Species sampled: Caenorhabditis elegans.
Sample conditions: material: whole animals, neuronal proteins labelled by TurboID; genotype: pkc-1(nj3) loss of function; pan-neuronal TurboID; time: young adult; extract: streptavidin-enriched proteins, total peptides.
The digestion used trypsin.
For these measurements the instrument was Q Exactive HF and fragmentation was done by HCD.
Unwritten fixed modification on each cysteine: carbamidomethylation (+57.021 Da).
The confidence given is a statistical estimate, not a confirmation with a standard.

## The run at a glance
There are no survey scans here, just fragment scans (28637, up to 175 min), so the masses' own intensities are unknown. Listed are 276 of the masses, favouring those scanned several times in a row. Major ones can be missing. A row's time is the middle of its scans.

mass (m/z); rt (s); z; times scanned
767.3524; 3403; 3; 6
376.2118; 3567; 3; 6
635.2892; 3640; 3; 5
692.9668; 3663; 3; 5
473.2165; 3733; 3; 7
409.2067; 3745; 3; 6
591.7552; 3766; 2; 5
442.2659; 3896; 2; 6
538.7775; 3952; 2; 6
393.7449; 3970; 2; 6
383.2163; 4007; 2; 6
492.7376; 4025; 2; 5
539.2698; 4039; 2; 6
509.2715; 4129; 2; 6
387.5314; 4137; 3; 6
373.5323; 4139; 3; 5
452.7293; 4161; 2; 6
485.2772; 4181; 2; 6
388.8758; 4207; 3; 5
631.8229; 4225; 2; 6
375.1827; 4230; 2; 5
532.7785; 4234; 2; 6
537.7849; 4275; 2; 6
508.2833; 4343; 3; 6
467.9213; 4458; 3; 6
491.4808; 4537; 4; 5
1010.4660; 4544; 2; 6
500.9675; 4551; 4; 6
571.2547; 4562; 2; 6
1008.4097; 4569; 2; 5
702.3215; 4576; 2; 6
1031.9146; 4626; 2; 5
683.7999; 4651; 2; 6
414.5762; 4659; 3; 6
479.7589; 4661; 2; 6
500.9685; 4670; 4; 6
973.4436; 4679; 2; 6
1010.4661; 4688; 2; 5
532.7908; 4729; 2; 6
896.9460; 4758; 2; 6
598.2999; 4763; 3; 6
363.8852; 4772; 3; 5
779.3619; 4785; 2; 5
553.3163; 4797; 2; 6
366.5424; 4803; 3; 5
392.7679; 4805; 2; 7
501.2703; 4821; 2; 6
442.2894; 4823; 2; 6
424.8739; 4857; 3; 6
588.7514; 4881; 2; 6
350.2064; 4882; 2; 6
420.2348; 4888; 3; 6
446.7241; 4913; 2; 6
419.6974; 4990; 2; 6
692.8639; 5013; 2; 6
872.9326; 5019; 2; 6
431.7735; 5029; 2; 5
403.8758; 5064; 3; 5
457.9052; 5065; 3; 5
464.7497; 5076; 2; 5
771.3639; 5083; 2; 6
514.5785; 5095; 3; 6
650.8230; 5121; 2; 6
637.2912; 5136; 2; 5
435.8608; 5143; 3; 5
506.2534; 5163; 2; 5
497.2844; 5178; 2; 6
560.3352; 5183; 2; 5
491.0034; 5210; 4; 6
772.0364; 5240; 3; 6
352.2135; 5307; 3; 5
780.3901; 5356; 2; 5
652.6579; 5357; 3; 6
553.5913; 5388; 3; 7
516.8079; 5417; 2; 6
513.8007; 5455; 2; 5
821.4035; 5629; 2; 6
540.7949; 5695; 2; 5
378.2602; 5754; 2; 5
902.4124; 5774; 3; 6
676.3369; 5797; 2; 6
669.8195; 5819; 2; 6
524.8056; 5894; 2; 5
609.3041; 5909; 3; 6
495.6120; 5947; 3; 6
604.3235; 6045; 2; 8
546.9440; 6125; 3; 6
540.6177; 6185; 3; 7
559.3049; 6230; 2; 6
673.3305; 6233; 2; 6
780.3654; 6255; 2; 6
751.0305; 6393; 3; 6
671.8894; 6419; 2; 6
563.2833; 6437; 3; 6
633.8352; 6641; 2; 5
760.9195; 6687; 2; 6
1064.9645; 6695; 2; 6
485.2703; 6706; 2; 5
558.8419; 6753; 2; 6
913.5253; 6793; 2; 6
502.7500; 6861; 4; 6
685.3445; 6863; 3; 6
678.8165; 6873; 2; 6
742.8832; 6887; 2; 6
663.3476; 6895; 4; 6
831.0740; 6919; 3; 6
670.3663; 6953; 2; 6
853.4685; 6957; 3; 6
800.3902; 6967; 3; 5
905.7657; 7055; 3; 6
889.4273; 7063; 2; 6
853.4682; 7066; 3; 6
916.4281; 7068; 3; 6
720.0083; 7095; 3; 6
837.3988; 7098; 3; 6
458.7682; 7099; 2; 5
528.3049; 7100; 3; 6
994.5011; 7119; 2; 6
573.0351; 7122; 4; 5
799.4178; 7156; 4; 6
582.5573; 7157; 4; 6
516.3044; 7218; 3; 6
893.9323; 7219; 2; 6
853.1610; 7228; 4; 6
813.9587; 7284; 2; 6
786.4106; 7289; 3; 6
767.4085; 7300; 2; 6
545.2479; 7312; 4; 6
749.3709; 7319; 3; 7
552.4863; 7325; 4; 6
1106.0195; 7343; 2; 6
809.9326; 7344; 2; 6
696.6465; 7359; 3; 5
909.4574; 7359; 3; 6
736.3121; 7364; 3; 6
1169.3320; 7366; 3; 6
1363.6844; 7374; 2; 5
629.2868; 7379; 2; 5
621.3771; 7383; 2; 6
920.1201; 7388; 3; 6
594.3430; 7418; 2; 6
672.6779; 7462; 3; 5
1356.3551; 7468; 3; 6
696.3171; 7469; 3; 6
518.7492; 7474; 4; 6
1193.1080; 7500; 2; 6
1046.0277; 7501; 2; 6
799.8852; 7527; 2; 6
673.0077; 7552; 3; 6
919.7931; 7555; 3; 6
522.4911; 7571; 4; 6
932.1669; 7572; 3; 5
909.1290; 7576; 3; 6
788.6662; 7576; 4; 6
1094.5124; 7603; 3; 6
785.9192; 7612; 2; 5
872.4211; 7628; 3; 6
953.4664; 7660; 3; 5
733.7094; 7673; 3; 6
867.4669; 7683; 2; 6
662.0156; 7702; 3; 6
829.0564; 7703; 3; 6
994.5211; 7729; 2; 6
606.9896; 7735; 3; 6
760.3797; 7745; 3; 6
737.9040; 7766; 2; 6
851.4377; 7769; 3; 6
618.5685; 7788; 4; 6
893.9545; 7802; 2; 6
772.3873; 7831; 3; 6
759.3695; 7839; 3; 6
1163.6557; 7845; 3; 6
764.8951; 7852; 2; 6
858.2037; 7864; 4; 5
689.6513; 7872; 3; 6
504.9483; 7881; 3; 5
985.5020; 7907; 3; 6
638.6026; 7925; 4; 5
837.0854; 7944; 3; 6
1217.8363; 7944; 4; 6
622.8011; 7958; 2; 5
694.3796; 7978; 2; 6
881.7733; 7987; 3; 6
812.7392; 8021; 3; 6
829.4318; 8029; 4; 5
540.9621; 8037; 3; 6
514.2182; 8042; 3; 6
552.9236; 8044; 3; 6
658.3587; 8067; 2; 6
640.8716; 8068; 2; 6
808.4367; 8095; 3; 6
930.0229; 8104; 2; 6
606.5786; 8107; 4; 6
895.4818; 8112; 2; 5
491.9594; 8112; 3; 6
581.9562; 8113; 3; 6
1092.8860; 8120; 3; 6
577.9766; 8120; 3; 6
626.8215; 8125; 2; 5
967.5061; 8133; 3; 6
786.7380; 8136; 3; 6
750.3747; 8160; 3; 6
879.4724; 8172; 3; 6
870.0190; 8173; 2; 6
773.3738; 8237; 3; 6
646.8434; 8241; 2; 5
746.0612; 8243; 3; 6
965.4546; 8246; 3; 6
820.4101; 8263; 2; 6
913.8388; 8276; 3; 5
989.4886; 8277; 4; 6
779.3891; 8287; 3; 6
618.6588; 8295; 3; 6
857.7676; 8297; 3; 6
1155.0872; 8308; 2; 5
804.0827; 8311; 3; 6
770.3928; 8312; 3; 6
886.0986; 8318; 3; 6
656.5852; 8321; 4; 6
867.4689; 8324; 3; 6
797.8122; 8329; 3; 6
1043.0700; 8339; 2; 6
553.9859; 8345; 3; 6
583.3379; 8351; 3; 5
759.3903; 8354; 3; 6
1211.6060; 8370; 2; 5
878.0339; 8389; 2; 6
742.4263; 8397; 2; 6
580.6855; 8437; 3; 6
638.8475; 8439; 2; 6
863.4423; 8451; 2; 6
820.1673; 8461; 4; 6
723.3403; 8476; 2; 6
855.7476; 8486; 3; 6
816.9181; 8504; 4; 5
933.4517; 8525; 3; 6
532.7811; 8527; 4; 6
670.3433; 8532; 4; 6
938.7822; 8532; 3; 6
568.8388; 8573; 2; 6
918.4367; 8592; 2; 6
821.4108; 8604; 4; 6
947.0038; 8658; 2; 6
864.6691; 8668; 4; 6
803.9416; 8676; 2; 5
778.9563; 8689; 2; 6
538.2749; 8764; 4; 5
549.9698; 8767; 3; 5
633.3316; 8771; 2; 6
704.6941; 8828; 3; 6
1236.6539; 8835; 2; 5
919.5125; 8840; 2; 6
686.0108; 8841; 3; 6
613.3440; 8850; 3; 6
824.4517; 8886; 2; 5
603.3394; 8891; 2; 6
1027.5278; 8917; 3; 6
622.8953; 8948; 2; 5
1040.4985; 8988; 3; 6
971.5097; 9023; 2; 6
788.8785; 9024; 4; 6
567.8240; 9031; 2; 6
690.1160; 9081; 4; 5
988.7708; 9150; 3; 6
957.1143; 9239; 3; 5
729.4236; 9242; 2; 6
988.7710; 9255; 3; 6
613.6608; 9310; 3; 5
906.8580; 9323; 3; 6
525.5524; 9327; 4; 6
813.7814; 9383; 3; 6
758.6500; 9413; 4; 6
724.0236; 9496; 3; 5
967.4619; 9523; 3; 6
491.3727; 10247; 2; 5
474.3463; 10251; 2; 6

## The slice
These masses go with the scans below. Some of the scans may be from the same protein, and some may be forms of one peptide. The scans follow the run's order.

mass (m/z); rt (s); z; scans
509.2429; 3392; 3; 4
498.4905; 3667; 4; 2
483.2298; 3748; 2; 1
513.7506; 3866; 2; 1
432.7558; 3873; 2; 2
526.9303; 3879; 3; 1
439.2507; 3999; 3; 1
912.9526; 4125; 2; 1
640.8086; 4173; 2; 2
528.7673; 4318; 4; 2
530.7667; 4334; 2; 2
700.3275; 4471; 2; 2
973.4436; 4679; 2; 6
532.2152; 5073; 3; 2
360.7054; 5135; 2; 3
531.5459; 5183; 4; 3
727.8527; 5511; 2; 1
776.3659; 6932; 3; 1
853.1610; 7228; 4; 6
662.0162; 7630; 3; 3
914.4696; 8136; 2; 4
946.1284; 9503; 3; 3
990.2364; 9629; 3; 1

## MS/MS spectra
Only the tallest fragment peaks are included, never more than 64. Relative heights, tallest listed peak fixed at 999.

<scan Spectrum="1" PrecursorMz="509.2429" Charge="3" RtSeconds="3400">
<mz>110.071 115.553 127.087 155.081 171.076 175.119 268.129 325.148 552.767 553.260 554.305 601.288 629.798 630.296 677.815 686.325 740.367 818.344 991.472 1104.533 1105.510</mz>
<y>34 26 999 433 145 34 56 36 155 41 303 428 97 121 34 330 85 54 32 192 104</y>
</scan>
Matched peaks: 175.119 [y1+] | 554.305 [y6+] | 740.367 [y8+] | 991.472 [y11+] | 552.767 [y12++] | 601.288 [y13++] | 629.798 [y14++] | 686.325 [y15++] | 155.081 [b2+] | 268.129 [b3+] | 325.148 [b4+] | 677.815 [y15-NH3++] | 127.087 [a2+] | 171.076 [internal P[+15.9949]G] | 110.071 [H immonium] | 630.296 [y14++ M+1]
Proposed peptide: GPP[+15.9949]GPP[+15.9949]GGHGEPGPAGR 0.90

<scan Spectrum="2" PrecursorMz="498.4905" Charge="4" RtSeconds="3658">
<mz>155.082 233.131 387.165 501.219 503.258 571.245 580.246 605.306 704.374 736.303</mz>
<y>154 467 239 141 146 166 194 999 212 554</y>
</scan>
Matched peaks: 501.219 [y4+] | 580.246 [y12++] | 387.165 [y12+++] | 605.306 [b5+] | 704.374 [b6+] | 571.245 [y12-H2O++] | 155.082 [internal PG]
Proposed peptide: RVFSDVKPGTSSGGDHGCK 0.60

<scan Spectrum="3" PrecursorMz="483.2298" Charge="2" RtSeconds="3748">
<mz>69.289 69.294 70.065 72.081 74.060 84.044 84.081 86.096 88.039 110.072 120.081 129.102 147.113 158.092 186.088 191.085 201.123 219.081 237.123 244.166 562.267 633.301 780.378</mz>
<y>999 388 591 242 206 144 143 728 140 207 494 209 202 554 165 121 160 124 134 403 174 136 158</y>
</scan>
Matched peaks: 147.113 [y1+] | 244.166 [y2+] | 633.301 [y6+] | 780.378 [y7+] | 186.088 [b2+] | 562.267 [b6+] | 129.102 [y1-H2O+] | 158.092 [a2+] | 70.065 [P immonium] | 74.060 [T immonium] | 84.081 [K-NH3 immonium] | 120.081 [F immonium]
Proposed peptide: NAFATGCPK 0.99

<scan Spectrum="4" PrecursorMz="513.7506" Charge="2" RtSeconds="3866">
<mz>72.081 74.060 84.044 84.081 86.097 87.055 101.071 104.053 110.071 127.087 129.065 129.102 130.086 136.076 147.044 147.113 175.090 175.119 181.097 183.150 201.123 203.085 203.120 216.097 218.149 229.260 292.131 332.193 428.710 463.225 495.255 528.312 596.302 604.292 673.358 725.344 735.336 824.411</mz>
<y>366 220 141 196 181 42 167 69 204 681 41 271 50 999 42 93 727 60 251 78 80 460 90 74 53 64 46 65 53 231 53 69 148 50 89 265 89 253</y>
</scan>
Matched peaks: 147.113 [y1+] | 218.149 [y2+] | 332.193 [y3+] | 495.255 [y4+] | 596.302 [y5+] | 725.344 [y6+] | 824.411 [y7+] | 203.085 [b2+] | 129.102 [y1-H2O+] | 130.086 [y1-NH3+] | 201.123 [y2-NH3+] | 175.090 [a2+] | 72.081 [V immonium] | 74.060 [T immonium] | 84.044 [E-H2O immonium] | 84.081 [K-NH3 immonium] | 87.055 [N immonium] | 104.053 [M immonium] | 136.076 [Y immonium]
Proposed peptide: AMVETYNAK 0.99

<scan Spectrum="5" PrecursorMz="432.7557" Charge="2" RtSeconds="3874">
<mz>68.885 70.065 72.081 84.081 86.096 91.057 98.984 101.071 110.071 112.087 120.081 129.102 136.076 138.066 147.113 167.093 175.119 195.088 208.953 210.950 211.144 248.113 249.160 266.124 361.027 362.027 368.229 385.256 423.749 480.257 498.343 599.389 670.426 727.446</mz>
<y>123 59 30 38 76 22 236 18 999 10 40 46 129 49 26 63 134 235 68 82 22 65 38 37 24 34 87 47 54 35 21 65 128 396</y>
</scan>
Matched peaks: 175.119 [y1+] | 385.256 [y3+] | 498.343 [y4+] | 599.389 [y5+] | 670.426 [y6+] | 727.446 [y7+] | 195.088 [b2+] | 266.124 [b3+] | 480.257 [b5+] | 368.229 [y3-NH3+] | 248.113 [b3-H2O+] | 167.093 [a2+] | 423.749 [p-H2O++] | 211.144 [internal IP] | 70.065 [P immonium] | 86.096 [L/I immonium] | 110.071 [H immonium] | 112.087 [R-NH3 immonium]
Proposed peptide: HGATIPLR 0.99

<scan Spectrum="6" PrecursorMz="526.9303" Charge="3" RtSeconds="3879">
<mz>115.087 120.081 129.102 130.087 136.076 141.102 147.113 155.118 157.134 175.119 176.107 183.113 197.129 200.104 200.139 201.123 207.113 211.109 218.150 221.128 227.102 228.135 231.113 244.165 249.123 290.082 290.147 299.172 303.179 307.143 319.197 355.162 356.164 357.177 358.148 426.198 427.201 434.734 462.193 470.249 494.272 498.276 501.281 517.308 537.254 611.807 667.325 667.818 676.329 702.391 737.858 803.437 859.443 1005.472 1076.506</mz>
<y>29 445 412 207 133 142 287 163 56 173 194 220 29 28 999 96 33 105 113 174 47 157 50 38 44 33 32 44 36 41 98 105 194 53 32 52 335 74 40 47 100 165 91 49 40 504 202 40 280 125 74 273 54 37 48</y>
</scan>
Matched peaks: 147.113 [y1+] | 218.150 [y2+] | 319.197 [y3+] | 470.249 [y8++] | 611.807 [y11++] | 676.329 [y12++] | 228.135 [b2+] | 357.177 [b3+] | 129.102 [y1-H2O+] | 130.087 [y1-NH3+] | 201.123 [y2-NH3+] | 667.325 [y12-H2O++] | 667.818 [y12-NH3++] | 211.109 [b2-NH3+] | 200.139 [a2+] | 227.102 [internal EP] | 136.076 [Y immonium]
Proposed peptide: NIEPADREAYTTAK 0.90

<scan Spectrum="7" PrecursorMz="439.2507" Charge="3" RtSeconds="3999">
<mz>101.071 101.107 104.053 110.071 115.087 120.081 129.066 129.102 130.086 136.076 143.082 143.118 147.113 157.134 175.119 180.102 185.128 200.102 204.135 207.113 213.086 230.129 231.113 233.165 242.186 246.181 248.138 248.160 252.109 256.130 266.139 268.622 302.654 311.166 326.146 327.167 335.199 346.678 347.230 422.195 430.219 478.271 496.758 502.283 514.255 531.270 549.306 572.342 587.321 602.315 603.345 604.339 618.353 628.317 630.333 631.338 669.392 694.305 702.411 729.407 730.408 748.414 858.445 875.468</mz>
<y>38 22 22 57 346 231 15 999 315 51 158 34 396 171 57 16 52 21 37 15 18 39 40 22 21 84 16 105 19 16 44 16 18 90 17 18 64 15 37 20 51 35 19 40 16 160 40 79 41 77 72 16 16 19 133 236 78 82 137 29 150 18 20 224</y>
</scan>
Matched peaks: 147.113 [y1+] | 248.160 [y2+] | 347.230 [y3+] | 478.271 [y4+] | 549.306 [y5+] | 875.468 [y8+] | 502.283 [y9++] | 143.082 [b2+] | 200.102 [b3+] | 129.102 [y1-H2O+] | 130.086 [y1-NH3+] | 858.445 [y8-NH3+] | 115.087 [a2+] | 327.167 [internal PTQ] | 101.071 [Q immonium] | 101.107 [K immonium] | 104.053 [M immonium]
Proposed peptide: AAGLKPTQAMVTK 0.99

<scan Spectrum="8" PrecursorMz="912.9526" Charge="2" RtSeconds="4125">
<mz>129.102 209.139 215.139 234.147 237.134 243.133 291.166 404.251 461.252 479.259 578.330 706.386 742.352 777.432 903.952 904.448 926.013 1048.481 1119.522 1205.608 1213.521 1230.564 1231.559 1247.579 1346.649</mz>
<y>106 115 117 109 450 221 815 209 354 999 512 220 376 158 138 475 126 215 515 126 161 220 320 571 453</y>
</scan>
Matched peaks: 234.147 [y2+] | 291.166 [y3+] | 404.251 [y4+] | 1048.481 [y10+] | 1119.522 [y11+] | 1247.579 [y12+] | 1346.649 [y13+] | 742.352 [y14++] | 243.133 [b2+] | 479.259 [b4+] | 578.330 [b5+] | 706.386 [b6+] | 777.432 [b7+] | 129.102 [y1-H2O+] | 1230.564 [y12-NH3+] | 461.252 [b4-H2O+] | 215.139 [a2+] | 903.952 [p-H2O++] | 904.448 [p-NH3++] | 209.139 [internal VH-CO] | 237.134 [internal VH] | 1231.559 [y12-NH3+ M+1]
Proposed peptide: EIVHVQAGQCGNQIGSK 0.99

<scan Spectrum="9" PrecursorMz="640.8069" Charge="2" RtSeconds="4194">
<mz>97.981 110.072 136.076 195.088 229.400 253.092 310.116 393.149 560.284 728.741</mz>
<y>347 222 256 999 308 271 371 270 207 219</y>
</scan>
Matched peaks: 560.284 [y5+] | 310.116 [b3+] | 110.072 [H immonium]
Proposed peptide: DGHPGEKGVCPK 0.60

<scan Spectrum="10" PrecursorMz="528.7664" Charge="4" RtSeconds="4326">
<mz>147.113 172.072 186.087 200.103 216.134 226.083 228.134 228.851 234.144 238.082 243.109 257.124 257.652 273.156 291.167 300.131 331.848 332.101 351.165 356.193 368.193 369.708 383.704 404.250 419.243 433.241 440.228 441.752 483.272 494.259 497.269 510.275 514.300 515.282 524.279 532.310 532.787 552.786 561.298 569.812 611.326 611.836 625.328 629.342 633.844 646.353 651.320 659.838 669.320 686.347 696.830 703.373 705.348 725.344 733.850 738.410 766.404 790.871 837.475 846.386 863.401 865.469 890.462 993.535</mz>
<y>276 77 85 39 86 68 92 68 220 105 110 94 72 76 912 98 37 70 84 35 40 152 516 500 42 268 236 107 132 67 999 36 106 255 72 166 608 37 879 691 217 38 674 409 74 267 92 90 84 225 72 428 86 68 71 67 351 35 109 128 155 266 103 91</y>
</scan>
Relative to scan 8, this peptide measures about 287.15 Da heavier. The peaks in common include that scan's y2+, y3+ and y4+. Moved by the same mass: scan 8's b4+ to 766.404 (b6+ here), b5+ to 865.469 (b7+ here), b6+ to 993.535 (b8+ here).
Matched peaks: 147.113 [y1+] | 234.144 [y2+] | 291.167 [y3+] | 404.250 [y4+] | 532.310 [y5+] | 646.353 [y6+] | 703.373 [y7+] | 863.401 [y8+] | 629.342 [b5+] | 766.404 [b6+] | 383.704 [b6++] | 865.469 [b7+] | 433.241 [b7++] | 993.535 [b8+] | 497.269 [b8++] | 331.848 [b8+++] | 532.787 [b9++] | 561.298 [b10++] | 625.328 [b11++] | 705.348 [b12++] | 733.850 [b13++] | 790.871 [b14++] | 216.134 [y2-H2O+] | 273.156 [y3-H2O+] | 514.300 [y5-H2O+] | 515.282 [y5-NH3+] | 257.652 [y5-H2O++] | 686.347 [y7-NH3+] | 846.386 [y8-NH3+] | 611.326 [b5-H2O+] | 524.279 [b9-NH3++] | 552.786 [b10-NH3++] | 696.830 [b12-NH3++] | 725.344 [b13-NH3++] | 738.410 [a6+] | 837.475 [a7+] | 172.072 [internal GN] | 186.087 [internal GQ] | 200.103 [internal QA] | 228.134 [internal VQ] | 243.109 [internal NQ] | 257.124 [internal QAG] | 300.131 [internal GNQ] | 332.101 [internal CGN] | 356.193 [internal NQI]
Proposed peptide: MREIVHVQAGQCGNQIGSK 0.99

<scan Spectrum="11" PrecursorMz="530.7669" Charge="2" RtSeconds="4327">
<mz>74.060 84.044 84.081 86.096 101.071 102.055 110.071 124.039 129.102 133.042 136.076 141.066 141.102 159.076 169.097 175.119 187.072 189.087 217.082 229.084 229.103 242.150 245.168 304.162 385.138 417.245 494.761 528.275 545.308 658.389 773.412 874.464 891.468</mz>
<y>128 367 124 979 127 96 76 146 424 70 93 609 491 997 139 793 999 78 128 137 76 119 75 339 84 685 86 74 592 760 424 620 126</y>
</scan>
Matched peaks: 175.119 [y1+] | 304.162 [y2+] | 417.245 [y3+] | 545.308 [y4+] | 658.389 [y5+] | 773.412 [y6+] | 874.464 [y7+] | 187.072 [b2+] | 528.275 [y4-NH3+] | 385.138 [b4-H2O+] | 159.076 [a2+] | 189.087 [internal TD-CO] | 217.082 [internal TD] | 242.150 [internal LQ] | 74.060 [T immonium] | 84.044 [E-H2O immonium] | 86.096 [L/I immonium] | 101.071 [Q immonium] | 102.055 [E immonium]
Proposed peptide: GETDLQLER 0.99

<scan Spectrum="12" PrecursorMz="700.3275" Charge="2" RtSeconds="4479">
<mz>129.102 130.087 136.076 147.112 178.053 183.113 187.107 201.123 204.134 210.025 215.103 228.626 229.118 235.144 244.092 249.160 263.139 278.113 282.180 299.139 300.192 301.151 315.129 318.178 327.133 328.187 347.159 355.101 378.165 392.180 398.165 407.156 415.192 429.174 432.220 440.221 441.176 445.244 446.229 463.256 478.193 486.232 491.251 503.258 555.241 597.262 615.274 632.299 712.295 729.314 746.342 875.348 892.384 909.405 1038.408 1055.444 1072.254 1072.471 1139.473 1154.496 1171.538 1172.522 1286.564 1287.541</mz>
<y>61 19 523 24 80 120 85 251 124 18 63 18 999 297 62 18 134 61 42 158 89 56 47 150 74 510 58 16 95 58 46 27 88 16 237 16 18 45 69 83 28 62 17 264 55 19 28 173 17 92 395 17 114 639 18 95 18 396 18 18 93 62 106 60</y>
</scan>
Matched peaks: 147.112 [y1+] | 204.134 [y2+] | 318.178 [y3+] | 432.220 [y4+] | 503.258 [y5+] | 632.299 [y6+] | 746.342 [y7+] | 909.405 [y8+] | 1072.471 [y9+] | 1171.538 [y10+] | 1286.564 [y11+] | 229.118 [b2+] | 328.187 [b3+] | 491.251 [b4+] | 129.102 [y1-H2O+] | 130.087 [y1-NH3+] | 187.107 [y2-NH3+] | 301.151 [y3-NH3+] | 415.192 [y4-NH3+] | 486.232 [y5-NH3+] | 615.274 [y6-NH3+] | 729.314 [y7-NH3+] | 892.384 [y8-NH3+] | 1055.444 [y9-NH3+] | 201.123 [a2+] | 300.192 [a3+] | 463.256 [a4+] | 215.103 [internal DV] | 235.144 [internal VY-CO] | 244.092 [internal NE] | 263.139 [internal VY] | 278.113 [internal YN] | 299.139 [internal YY-CO] | 315.129 [internal NEA] | 327.133 [internal YY] | 378.165 [internal DVY] | 407.156 [internal YNE] | 429.174 [internal NEAN] | 441.176 [internal YYN] | 478.193 [internal YNEA] | 136.076 [Y immonium]
Proposed peptide: IDVYYNEANNGK 0.99

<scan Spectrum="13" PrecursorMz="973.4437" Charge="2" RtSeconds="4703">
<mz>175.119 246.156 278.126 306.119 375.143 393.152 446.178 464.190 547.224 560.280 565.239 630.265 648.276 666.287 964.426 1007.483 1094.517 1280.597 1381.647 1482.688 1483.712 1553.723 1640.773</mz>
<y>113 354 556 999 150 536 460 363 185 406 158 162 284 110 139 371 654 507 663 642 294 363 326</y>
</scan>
Matched peaks: none made
Proposed peptide: no confident match

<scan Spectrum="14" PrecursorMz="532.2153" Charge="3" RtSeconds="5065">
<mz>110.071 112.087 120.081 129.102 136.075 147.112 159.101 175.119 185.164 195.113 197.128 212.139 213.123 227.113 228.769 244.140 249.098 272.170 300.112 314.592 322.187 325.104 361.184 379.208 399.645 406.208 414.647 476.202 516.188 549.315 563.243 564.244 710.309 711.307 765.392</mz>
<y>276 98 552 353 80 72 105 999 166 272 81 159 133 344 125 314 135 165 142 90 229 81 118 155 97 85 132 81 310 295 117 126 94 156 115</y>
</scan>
Matched peaks: none made
Proposed peptide: unassigned

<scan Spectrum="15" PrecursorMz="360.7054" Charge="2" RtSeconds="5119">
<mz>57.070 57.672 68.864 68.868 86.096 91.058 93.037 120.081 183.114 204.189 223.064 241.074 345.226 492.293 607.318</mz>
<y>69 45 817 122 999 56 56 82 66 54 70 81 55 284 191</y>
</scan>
Matched peaks: 607.318 [y6+] | 86.096 [L/I immonium] | 120.081 [F immonium]
Proposed peptide: IFGAQGK 0.60

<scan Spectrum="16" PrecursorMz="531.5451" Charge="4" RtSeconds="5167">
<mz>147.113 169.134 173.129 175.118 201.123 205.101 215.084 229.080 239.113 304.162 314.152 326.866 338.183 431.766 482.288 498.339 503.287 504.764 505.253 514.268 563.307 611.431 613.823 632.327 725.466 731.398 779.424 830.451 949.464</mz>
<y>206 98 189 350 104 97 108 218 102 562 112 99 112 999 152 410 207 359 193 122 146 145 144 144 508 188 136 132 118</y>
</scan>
Matched peaks: none made
Proposed peptide: not identified

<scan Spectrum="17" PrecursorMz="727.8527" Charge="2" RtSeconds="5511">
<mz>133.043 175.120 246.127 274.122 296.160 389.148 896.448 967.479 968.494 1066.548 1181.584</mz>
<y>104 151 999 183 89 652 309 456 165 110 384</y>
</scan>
Matched peaks: 175.120 [y1+] | 896.448 [y7+] | 967.479 [y8+] | 1066.548 [y9+] | 1181.584 [y10+] | 274.122 [b2+] | 389.148 [b3+] | 133.043 [a1+] | 246.127 [a2+]
Proposed peptide: CLDVATQYSLER 0.90

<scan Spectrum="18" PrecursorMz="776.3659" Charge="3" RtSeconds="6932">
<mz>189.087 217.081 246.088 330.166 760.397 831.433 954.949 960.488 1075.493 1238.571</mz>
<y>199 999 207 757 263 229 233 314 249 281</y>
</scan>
Matched peaks: 760.397 [y6+] | 831.433 [y7+] | 960.488 [y8+] | 1075.493 [y9+] | 1238.571 [y10+] | 217.081 [b2+] | 330.166 [b3+] | 954.949 [y16-H2O++] | 189.087 [a2+]
Proposed peptide: TDLATACKLDYDEAANEWLK 0.90

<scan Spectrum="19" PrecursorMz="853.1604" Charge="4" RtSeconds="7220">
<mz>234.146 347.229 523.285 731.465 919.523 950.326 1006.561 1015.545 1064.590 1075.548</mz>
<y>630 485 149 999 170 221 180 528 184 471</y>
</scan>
Matched peaks: 234.146 [y2+] | 347.229 [y3+] | 731.465 [y7+] | 919.523 [y9+] | 1006.561 [y10+] | 950.326 [b8+] | 523.285 [y11-H2O++]
Proposed peptide: KEAEGCDCLQGFQLTHSLGGGTGSGMGTLLISK 0.60

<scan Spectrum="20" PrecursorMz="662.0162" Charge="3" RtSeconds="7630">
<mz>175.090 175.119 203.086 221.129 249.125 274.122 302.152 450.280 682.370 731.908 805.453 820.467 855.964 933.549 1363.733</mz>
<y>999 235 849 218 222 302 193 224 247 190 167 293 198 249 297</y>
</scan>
Matched peaks: 175.119 [y1+] | 450.280 [y3+] | 820.467 [y6+] | 933.549 [y7+] | 1363.733 [y12+] | 682.370 [y12++] | 731.908 [y13++] | 855.964 [y15++] | 203.086 [b2+] | 274.122 [b3+] | 175.090 [a2+] | 221.129 [internal TF-CO] | 249.125 [internal TF]
Proposed peptide: MAATFVGNSTAIQELFKR 0.99

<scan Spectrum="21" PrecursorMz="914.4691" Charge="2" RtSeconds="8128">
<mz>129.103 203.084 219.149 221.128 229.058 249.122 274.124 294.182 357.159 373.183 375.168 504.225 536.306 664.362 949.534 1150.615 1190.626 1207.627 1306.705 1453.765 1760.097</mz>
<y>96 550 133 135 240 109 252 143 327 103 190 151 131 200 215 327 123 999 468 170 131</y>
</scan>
Compared with scan 20, the neutral mass is about 156.10 Da lighter. Shared peaks include scan 20's b2+ and b3+. Shifted by that mass: that scan's y3+ to 294.182 (y2+ here), y6+ to 664.362 (y5+ here), y12+ to 1207.627 (y11+ here).
Matched peaks: 294.182 [y2+] | 536.306 [y4+] | 664.362 [y5+] | 949.534 [y8+] | 1150.615 [y10+] | 1207.627 [y11+] | 1306.705 [y12+] | 1453.765 [y13+] | 203.084 [b2+] | 274.124 [b3+] | 375.168 [b4+] | 129.103 [y1-H2O+] | 357.159 [b4-H2O+] | 504.225 [b5-H2O+] | 221.128 [internal TF-CO] | 249.122 [internal TF]
Proposed peptide: MAATFVGNSTAIQELFK 0.99

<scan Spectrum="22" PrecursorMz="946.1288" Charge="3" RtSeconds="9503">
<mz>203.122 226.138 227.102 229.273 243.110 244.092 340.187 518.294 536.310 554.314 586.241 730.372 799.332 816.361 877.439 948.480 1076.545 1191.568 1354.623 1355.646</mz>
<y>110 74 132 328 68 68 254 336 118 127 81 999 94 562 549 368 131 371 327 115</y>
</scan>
Matched peaks: 518.294 [y4+] | 730.372 [y6+] | 877.439 [y7+] | 948.480 [y8+] | 1076.545 [y9+] | 1191.568 [y10+] | 1354.623 [y11+] | 816.361 [b7+] | 799.332 [b7-NH3+] | 203.122 [a2+] | 227.102 [internal PE] | 243.110 [internal QN] | 244.092 [internal DQ] | 340.187 [internal PEI]
Proposed peptide: MVDEQNVPEILTLYDQAFPDLTER 0.90

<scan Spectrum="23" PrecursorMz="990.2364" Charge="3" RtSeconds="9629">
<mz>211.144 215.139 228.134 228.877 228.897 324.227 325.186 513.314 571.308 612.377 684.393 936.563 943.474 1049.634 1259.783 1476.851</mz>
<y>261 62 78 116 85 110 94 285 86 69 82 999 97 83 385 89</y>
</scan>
Matched peaks: 513.314 [y5+] | 612.377 [y6+] | 936.563 [y9+] | 1259.783 [y12+] | 215.139 [b2+] | 571.308 [b5+] | 684.393 [b6+] | 211.144 [internal PL] | 228.134 [internal IN] | 324.227 [internal PLI] | 325.186 [internal PVQ]
Proposed peptide: TLDQIIMQPLINISEPLLPVQVPLAGR 0.90

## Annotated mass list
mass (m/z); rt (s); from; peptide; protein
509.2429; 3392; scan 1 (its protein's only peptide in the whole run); GPP[+15.9949]GPP[+15.9949]GGHGEPGPAGR; col-20 (rests on one peptide)
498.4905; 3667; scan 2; RVFSDVKPGTSSGGDHGCK (uncertain); eef-1B.2, if the peptide is right
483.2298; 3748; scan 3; NAFATGCPK; eif-3.L
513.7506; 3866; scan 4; AMVETYNAK; daf-31
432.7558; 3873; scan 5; HGATIPLR; sams-1
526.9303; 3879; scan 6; NIEPADREAYTTAK; daf-31
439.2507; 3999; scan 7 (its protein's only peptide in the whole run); AAGLKPTQAMVTK; mlc-3 (rests on one peptide)
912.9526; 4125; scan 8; EIVHVQAGQCGNQIGSK; tbb-2
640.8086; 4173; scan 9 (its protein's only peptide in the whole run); DGHPGEKGVCPK (uncertain); col-119, if the peptide is right (rests on one peptide)
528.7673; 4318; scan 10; MREIVHVQAGQCGNQIGSK; tbb-2
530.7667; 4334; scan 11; GETDLQLER; tbb-2
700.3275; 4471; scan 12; IDVYYNEANNGK; tbb-2
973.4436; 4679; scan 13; unlabelled; -
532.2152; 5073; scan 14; unlabelled; -
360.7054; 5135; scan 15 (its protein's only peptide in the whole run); IFGAQGK (uncertain); cyp-32b1, if the peptide is right (rests on one peptide)
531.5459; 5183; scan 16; unlabelled; -
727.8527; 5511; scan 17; CLDVATQYSLER; acdh-7
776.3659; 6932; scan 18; TDLATACKLDYDEAANEWLK; hip-1
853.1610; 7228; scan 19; KEAEGCDCLQGFQLTHSLGGGTGSGMGTLLISK (uncertain); tbb-2, if the peptide is right
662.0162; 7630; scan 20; MAATFVGNSTAIQELFKR; tbb-2 (or a close relative)
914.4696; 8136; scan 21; MAATFVGNSTAIQELFK; tbb-2 (or a close relative)
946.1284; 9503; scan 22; MVDEQNVPEILTLYDQAFPDLTER; eif-3.L
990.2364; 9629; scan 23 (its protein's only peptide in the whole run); TLDQIIMQPLINISEPLLPVQVPLAGR; dnc-4 (rests on one peptide)

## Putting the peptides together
- Scans 3 and 22: 2 peptides of Eukaryotic translation initiation factor 3 subunit L (eif-3.L, Q95QW0). These scans cover residues 46-69 and 383-391 of its 537 residues.
- Scans 4 and 6: 2 peptides of N-alpha-acetyltransferase daf-31 (daf-31, O61219). These scans cover residues 97-105 and 159-172 of its 182 residues.
- Scans 8, 10, 11, 12, 20 and 21: 6 peptides of Tubulin beta-2 chain (tbb-2, P52275). These scans cover residues 1-19, 38-58 and 363-380 of its 450 residues. 2 of the peptides could also come from a close relative. Scan 19 may belong here too.